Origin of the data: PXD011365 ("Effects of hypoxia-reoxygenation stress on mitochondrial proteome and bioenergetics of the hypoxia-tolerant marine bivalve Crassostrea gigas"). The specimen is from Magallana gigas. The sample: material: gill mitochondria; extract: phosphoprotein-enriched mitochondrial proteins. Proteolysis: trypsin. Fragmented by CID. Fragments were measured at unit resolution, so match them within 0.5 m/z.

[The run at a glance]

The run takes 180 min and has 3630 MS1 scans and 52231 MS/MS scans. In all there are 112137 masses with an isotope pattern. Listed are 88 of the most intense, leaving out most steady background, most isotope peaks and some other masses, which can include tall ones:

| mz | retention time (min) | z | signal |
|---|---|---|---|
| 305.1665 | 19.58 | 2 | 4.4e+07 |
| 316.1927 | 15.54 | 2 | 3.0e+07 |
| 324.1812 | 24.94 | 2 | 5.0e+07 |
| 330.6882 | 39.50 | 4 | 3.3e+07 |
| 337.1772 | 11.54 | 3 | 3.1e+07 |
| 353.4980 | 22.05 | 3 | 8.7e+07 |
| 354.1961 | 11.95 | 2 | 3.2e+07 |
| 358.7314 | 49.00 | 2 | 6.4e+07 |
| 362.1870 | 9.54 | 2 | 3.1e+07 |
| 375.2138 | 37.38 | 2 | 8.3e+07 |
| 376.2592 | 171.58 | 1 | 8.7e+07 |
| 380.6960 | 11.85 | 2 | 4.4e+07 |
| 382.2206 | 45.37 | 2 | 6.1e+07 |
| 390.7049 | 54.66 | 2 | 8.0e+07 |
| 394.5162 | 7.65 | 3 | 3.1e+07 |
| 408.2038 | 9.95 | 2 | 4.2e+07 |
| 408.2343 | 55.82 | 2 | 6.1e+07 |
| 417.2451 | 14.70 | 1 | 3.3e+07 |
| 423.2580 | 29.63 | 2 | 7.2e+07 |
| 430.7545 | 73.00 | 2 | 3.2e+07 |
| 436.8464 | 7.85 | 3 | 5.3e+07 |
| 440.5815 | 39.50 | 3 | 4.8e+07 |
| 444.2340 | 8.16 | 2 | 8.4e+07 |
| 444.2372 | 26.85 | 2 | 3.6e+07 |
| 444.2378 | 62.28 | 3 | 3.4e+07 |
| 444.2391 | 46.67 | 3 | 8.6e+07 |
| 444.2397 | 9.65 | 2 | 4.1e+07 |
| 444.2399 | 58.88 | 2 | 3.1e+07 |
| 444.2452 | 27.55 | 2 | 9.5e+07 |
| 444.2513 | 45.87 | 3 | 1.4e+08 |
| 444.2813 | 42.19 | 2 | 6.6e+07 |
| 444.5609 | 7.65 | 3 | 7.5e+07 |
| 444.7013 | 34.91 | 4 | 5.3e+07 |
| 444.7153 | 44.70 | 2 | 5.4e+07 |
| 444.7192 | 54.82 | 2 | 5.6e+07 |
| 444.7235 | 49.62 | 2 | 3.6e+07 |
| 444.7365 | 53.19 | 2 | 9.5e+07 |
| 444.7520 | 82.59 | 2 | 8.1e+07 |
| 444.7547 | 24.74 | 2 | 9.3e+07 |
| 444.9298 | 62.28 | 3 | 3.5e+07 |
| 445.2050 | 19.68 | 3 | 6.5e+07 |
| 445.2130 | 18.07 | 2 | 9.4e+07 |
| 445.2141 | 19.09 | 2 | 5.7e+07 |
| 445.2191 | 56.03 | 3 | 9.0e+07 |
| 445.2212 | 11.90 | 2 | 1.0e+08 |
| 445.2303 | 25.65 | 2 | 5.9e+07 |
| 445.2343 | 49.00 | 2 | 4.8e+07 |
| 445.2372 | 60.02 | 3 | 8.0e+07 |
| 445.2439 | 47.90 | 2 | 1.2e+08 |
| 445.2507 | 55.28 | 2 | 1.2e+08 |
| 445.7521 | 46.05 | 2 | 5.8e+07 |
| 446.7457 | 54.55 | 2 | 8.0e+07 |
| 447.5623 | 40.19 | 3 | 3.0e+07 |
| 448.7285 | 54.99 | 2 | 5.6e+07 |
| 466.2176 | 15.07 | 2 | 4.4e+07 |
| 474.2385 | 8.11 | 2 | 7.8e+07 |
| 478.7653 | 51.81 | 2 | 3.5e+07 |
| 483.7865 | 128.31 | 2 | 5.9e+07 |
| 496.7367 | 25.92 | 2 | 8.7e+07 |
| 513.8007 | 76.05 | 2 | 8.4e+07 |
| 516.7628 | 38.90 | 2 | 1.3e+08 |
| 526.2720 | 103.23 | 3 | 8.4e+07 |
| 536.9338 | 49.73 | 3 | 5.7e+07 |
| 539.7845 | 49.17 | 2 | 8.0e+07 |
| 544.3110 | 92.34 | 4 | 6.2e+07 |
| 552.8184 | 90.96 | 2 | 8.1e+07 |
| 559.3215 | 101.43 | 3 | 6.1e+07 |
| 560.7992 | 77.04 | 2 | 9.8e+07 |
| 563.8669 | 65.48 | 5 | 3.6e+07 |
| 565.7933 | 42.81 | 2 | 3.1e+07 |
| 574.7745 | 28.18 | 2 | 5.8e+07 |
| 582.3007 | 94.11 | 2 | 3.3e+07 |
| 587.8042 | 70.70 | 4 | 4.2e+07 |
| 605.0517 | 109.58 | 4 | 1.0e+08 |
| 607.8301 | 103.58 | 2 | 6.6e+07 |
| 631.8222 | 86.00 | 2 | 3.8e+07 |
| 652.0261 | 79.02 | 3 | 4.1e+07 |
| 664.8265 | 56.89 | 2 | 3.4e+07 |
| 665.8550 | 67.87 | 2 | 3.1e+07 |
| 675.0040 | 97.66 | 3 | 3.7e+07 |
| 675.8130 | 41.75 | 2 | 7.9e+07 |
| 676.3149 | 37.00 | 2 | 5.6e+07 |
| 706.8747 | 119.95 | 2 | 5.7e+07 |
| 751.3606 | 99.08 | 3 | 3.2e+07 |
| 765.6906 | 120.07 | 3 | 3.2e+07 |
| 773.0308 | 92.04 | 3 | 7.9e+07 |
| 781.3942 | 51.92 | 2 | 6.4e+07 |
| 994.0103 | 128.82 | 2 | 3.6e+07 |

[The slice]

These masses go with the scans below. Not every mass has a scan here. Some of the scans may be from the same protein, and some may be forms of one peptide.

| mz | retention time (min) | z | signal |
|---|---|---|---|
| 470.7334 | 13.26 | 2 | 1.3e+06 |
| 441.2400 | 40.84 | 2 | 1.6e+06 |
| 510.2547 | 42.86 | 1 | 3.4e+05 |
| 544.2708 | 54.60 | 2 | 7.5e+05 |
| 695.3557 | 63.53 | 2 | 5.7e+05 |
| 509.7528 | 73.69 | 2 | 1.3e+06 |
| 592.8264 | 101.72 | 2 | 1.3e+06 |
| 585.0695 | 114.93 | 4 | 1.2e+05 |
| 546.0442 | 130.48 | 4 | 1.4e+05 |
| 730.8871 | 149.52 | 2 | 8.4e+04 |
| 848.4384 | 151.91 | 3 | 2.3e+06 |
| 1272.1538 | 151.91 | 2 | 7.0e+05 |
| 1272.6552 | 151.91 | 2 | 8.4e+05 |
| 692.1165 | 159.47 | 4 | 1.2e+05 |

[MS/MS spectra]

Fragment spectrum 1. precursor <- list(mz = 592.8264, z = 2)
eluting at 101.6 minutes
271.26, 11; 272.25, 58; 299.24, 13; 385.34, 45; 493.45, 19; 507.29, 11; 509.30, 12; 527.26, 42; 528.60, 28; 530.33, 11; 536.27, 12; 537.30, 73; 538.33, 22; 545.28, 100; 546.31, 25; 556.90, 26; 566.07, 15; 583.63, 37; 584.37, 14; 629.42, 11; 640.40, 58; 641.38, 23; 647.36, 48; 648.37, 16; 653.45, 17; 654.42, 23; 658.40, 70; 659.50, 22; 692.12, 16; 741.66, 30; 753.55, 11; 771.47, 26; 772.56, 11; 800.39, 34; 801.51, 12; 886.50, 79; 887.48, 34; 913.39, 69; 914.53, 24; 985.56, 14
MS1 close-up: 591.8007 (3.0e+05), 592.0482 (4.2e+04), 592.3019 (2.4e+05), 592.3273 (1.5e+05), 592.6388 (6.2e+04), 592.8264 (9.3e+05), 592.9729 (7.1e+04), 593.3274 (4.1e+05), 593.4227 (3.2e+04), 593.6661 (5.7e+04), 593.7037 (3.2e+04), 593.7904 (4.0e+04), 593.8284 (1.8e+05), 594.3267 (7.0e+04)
Fragment matches: 545.28 y4, 886.50 y7, 658.40 y5, 913.39 b9, 640.40 b7, 272.25 y2, 385.34 y3, 527.26 b6 or y4-H2O, 583.63 parent-H2O++, 887.48 y7 isotope, 800.39 b8, 771.47 y6, 546.31 y4 isotope, 914.53 b9 isotope, 659.50 y5 isotope, 493.45 y8++, 985.56 y8, 299.24 b4, 509.30 b6-H2O, 801.51 b8 isotope, 271.26 a4, 772.56 y6 isotope
Interpretation: GAAVDLLC[Carbamidomethyl]LPR
Match probability: 0.99

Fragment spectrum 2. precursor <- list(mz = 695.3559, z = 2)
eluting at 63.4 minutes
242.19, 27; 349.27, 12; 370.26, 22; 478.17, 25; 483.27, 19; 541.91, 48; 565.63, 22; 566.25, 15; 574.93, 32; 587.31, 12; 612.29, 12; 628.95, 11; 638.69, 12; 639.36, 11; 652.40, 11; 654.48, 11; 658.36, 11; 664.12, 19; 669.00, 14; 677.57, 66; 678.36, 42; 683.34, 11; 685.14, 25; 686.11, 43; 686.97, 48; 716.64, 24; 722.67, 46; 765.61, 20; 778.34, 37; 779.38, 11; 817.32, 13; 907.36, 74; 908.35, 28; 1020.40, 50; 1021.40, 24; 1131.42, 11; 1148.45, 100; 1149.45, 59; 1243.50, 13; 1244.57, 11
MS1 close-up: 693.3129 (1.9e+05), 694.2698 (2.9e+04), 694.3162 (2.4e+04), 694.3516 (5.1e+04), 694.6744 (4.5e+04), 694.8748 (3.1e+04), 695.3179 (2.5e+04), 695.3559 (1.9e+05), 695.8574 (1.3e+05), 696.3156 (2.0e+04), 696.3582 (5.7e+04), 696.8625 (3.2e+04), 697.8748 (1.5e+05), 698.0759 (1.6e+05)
Fragment matches: 1148.45 y10, 907.36 y8, 1149.45 y10 isotope, 1020.40 y9, 686.11 parent-H2O++, 778.34 y7, 574.93 y10++, 908.35 y8 isotope, 242.19 b2, 478.17 y4, 1021.40 y9 isotope, 370.26 b3, 664.12 y6, 483.27 b4, 1243.50 b11, 638.69 y11++, 349.27 y3, 612.29 b5, 1244.57 b11 isotope, 779.38 y7 isotope, 1131.42 y10-NH3
Interpretation: LQQIENSVEAMK
Match probability: 0.99

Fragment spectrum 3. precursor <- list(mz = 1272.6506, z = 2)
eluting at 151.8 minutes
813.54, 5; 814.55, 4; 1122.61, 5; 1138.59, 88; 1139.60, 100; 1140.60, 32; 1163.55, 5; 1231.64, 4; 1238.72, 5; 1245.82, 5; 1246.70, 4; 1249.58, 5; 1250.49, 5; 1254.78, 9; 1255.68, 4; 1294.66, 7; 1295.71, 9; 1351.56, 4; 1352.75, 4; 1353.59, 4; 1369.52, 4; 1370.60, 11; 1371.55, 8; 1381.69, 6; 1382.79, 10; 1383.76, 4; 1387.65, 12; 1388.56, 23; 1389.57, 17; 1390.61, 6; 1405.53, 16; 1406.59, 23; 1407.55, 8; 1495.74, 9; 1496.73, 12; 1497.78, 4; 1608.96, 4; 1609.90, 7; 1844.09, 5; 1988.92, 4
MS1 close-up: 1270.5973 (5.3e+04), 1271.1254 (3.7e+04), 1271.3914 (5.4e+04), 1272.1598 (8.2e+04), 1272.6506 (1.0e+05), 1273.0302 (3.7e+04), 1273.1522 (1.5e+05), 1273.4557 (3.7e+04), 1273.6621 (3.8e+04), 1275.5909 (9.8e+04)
Fragment matches: 1139.60 y10, 1140.60 y10 isotope, 1388.56 b15-NH3, 1389.57 b15-NH3 isotope, 1405.53 b15, 1496.73 y14, 1387.65 b15-H2O, 1382.79 y13, 1295.71 y12, 1609.90 y15, 813.54 y7, 1249.58 b13, 1844.09 y17, 1238.72 y11, 1250.49 b13 isotope, 1122.61 y10-NH3, 1383.76 y13 isotope, 1231.64 b13-H2O, 1497.78 y14 isotope
Interpretation: GVDGDLGSSFLNSGVPN[Deamidated]NPLLELTK
Match probability: 0.45
Also possible: GVDGDLGSSFLNSGVPNN[Deamidated]PLLELTK [0.35]; something else [0.20]
Positional isomers that this scan does not fully resolve.

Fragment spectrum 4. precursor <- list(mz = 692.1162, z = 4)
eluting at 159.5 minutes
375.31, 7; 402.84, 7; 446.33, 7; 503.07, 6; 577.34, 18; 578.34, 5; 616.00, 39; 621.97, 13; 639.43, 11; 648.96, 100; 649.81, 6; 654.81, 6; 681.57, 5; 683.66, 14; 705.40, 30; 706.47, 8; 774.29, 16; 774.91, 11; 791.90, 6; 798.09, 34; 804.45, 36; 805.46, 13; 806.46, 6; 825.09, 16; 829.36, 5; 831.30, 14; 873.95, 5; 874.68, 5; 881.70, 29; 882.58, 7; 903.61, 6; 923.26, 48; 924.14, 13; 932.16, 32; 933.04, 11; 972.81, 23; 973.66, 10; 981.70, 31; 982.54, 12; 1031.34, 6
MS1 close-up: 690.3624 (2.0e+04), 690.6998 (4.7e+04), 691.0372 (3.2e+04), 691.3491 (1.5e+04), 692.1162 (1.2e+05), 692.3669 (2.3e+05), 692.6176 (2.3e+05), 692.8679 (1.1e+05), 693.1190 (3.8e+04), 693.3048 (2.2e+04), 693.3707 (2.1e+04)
Fragment matches: 804.45 y7, 932.16 b16++, 981.70 b17++, 705.40 y6, 881.70 b15++, 972.81 b17-H2O++, 577.34 y5, 825.09 b14++, 774.29 b20+++, 621.97 b16+++, 805.46 y7 isotope, 706.47 y6 isotope, 375.31 y3, 402.84 y7++, 446.33 y4, 503.07 y9++, 903.61 y8, 1031.34 b18++, 578.34 y5 isotope
Interpretation: VYTAEETKHIFSELLTVVQMAVEK
Match probability: 0.90

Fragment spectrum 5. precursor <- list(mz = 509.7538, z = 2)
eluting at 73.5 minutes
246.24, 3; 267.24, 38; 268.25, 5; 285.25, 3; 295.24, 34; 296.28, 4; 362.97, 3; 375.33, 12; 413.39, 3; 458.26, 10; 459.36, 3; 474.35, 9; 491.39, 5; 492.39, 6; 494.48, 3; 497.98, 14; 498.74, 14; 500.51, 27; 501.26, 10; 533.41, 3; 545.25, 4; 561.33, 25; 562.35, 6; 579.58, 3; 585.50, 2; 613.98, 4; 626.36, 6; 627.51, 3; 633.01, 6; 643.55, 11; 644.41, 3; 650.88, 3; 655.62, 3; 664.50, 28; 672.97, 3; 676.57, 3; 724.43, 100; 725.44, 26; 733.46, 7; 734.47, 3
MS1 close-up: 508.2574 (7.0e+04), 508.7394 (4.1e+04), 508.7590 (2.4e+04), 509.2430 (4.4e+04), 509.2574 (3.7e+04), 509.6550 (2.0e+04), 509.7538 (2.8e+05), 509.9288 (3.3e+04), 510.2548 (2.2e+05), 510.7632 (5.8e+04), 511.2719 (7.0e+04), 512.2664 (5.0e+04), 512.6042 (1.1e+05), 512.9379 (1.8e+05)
Fragment matches: 724.43 y6, 267.24 a2, 295.24 b2, 725.44 y6 isotope, 561.33 y5, 375.33 y3, 458.26 b3, 474.35 y4, 562.35 y5 isotope, 626.36 b5-H2O, 545.25 b4, 246.24 y2, 644.41 b5, 459.36 b3 isotope, 627.51 b5-H2O isotope
Interpretation: FFYSVEAR
Match probability: 0.99

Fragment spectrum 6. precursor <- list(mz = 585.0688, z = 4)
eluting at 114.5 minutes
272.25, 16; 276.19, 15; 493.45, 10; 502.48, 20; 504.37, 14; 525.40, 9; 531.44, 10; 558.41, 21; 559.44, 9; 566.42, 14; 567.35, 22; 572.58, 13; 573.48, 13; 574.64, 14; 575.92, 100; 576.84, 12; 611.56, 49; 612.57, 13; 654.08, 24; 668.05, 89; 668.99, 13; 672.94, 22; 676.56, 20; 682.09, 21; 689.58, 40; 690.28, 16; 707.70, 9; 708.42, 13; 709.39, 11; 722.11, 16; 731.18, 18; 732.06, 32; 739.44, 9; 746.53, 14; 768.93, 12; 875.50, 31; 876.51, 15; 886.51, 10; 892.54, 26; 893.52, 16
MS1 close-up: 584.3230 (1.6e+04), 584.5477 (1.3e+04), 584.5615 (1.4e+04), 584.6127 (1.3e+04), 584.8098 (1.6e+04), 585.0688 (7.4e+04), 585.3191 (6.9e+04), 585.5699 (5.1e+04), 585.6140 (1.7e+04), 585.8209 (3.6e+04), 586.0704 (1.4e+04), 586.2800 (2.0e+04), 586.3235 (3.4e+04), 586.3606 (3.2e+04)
Fragment matches: 575.92 b10++, 668.05 b12++, 611.56 b11++, 689.58 y18+++, 732.06 b13++, 875.50 y7, 502.48 y8++ or b9-H2O++, 272.25 b2, 876.51 y7 isotope, 504.37 y4, 746.53 y6, 707.70 y12++
Interpretation: RN[Deamidated]GNDRPLPEAIKEELPLFK
Match probability: 0.80
Also possible: RNGN[Deamidated]DRPLPEAIKEELPLFK [0.10]
Positional isomers that this scan does not fully resolve.

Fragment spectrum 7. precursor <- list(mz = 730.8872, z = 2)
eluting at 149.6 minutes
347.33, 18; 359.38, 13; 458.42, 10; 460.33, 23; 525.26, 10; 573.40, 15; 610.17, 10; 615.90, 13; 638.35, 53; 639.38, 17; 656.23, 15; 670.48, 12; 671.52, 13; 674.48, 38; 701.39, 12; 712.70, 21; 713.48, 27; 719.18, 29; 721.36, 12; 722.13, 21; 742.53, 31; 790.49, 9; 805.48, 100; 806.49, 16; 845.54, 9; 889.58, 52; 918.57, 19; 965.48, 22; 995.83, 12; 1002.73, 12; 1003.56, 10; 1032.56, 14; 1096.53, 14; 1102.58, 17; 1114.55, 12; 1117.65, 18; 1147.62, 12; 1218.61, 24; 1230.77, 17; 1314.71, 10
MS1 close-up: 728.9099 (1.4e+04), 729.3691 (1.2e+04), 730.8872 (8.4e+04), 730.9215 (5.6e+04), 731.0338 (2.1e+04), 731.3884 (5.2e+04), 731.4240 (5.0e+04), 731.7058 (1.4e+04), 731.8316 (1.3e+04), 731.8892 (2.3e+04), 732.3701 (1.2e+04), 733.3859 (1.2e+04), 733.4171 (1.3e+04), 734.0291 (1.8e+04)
Fragment matches: 805.48 y7, 638.35 b6-H2O, 674.48 y6, 1218.61 y11, 460.33 y4, 722.13 parent-H2O++, 918.57 y8, 347.33 y3, 639.38 b6-H2O isotope, 806.49 y7 isotope, 573.40 y5, 656.23 b6, 1096.53 b10-H2O, 1032.56 y9, 1147.62 y10, 1114.55 b10, 1314.71 b12, 525.26 b5-H2O
Interpretation: ELADNIMTLIEAK
Match probability: 0.99

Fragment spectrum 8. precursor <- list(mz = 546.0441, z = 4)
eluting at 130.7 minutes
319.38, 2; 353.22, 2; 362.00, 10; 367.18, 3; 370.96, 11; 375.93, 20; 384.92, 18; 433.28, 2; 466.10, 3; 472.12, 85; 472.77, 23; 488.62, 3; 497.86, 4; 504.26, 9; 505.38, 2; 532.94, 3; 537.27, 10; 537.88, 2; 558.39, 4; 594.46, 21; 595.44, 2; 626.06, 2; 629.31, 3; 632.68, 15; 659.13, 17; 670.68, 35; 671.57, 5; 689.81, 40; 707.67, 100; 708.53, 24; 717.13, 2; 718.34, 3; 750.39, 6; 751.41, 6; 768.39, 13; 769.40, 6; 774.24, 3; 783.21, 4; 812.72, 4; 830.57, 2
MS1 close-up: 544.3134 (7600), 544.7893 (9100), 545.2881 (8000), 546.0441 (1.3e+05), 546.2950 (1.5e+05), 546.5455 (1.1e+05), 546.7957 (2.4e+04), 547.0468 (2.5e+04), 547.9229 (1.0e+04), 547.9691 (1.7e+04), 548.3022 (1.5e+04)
Fragment matches: 707.67 y12++, 472.12 y12+++, 689.81 y18+++, 670.68 y17+++, 594.46 y10++, 384.92 b7++, 659.13 y11++, 632.68 y16+++, 768.39 b7, 504.26 y4, 750.39 b7-H2O, 769.40 b7 isotope, 558.39 b5, 812.72 y14++, 497.86 b9++, 718.34 b13++, 505.38 y4 isotope
Interpretation: N[Deamidated]GNDRPLPEAIKEELPLFK
Match probability: 0.80
Also possible: NGN[Deamidated]DRPLPEAIKEELPLFK [0.15]
Positional isomers that this scan does not fully resolve.

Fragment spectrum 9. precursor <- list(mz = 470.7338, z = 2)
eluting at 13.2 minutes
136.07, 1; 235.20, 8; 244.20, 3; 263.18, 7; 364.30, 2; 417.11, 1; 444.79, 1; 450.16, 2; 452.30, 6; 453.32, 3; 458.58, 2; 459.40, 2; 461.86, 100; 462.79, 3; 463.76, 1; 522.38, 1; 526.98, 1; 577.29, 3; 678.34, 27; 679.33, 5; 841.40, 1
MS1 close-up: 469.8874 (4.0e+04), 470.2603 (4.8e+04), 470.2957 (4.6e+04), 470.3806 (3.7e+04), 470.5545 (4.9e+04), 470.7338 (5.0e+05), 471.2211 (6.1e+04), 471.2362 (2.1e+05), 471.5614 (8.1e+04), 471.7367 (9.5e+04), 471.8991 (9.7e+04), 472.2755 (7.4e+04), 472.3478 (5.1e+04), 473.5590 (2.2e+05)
Fragment matches: 461.86 parent-H2O++, 678.34 y6, 235.20 a2, 263.18 b2, 679.33 y6 isotope, 577.29 y5, 136.07 imm Y
Interpretation: VYTAEETK
Match probability: 0.90

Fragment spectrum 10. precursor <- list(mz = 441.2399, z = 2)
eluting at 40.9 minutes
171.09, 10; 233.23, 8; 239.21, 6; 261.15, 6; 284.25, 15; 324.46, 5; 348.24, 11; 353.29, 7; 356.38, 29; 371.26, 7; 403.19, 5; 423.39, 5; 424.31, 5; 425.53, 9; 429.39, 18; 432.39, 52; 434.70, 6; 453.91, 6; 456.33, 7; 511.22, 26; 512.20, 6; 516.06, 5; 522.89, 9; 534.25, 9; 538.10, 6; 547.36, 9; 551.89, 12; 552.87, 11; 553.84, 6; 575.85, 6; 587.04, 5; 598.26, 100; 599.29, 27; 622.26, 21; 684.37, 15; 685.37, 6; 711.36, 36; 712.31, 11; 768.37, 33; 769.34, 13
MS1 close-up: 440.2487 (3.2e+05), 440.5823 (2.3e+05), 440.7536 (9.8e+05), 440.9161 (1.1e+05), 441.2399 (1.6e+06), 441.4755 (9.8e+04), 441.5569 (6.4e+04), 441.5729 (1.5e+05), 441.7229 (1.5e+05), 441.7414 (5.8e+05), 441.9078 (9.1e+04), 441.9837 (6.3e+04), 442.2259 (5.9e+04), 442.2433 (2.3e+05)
Fragment matches: 598.26 y5, 432.39 parent-H2O++, 711.36 y6, 768.37 y7, 356.38 y6++, 599.29 y5 isotope, 511.22 y4, 284.25 b3, 769.34 y7 isotope, 712.31 y6 isotope, 348.24 y3, 171.09 b2, 534.25 b5, 353.29 b4-H2O, 371.26 b4, 512.20 y4 isotope, 261.15 y2
Interpretation: LGISYSNK
Match probability: 0.99

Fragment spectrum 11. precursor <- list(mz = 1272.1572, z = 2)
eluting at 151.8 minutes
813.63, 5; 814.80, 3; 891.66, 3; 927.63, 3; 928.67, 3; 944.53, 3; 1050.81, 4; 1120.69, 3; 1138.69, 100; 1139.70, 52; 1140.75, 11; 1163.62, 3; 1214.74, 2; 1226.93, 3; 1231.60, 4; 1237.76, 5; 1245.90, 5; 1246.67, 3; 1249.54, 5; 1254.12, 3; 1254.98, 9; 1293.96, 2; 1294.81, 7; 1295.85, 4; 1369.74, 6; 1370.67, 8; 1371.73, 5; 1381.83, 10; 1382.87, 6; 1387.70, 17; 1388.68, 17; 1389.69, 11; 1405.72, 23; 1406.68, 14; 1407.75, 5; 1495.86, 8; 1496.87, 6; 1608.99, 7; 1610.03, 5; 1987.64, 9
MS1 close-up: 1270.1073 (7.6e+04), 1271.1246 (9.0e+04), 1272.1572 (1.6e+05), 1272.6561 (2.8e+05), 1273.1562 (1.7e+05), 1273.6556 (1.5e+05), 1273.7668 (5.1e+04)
Fragment matches: 1138.69 y10, 1139.70 y10 isotope, 1405.72 b15, 1387.70 b15-H2O, 1406.68 b15 isotope, 1381.83 y13, 1495.86 y14, 1294.81 y12, 1608.99 y15, 1496.87 y14 isotope, 1382.87 y13 isotope, 1249.54 b13, 813.63 y7, 1610.03 y15 isotope, 1237.76 y11, 1295.85 y12 isotope, 1231.60 b13-H2O, 1050.81 y20++, 927.63 y8, 1120.69 y10-H2O, 814.80 y7 isotope
Interpretation: GVDGDLGSSFLNSGVPNNPLLELTK
Match probability: 0.90

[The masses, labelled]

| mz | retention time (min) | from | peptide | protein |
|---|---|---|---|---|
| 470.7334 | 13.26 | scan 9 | VYTAEETK | Amine oxidase domain-containing protein (A0A8W8NMS1) |
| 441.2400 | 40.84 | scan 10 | LGISYSNK | Amine oxidase domain-containing protein (A0A8W8NMS1) |
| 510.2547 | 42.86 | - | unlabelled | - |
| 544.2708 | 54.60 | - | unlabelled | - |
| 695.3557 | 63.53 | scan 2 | LQQIENSVEAMK | Short-chain collagen C4 (K1QLB3) |
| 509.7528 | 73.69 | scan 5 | FFYSVEAR | Short-chain collagen C4 (K1QLB3) |
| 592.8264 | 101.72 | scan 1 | GAAVDLLC[Carbamidomethyl]LPR | Short-chain collagen C4 (K1QLB3) |
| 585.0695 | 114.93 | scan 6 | RN[Deamidated]GNDRPLPEAIKEELPLFK (site uncertain) | Amine oxidase domain-containing protein (A0A8W8NMS1) |
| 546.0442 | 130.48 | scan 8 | N[Deamidated]GNDRPLPEAIKEELPLFK (site uncertain) | Amine oxidase domain-containing protein (A0A8W8NMS1) |
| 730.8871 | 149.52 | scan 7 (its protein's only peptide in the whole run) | ELADNIMTLIEAK | receptor protein-tyrosine kinase (A0A8W8LRE6) (rests on one peptide) |
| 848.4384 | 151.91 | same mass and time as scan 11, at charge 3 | GVDGDLGSSFLNSGVPNNPLLELTK | Amine oxidase domain-containing protein (A0A8W8NMS1) |
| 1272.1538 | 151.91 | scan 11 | GVDGDLGSSFLNSGVPNNPLLELTK | Amine oxidase domain-containing protein (A0A8W8NMS1) |
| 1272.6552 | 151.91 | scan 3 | GVDGDLGSSFLNSGVPN[Deamidated]NPLLELTK (only a guess) | Amine oxidase domain-containing protein (A0A8W8NMS1), if the peptide is right |
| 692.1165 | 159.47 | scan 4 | VYTAEETKHIFSELLTVVQMAVEK | Amine oxidase domain-containing protein (A0A8W8NMS1) |

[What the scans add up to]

- Scans 1, 2 and 5: 3 peptides of Short-chain collagen C4 (CGI_10026803, K1QLB3, Magallana gigas). These scans cover residues 16-27, 73-83 and 191-198 of its 221 residues.
- Scans 4, 6, 8, 9, 10 and 11: 6 peptides of Amine oxidase domain-containing protein (A0A8W8NMS1, Magallana gigas). These scans cover residues 87-111, 133-156, 159-178 and 316-323 of its 561 residues. Scan 3 may belong here too.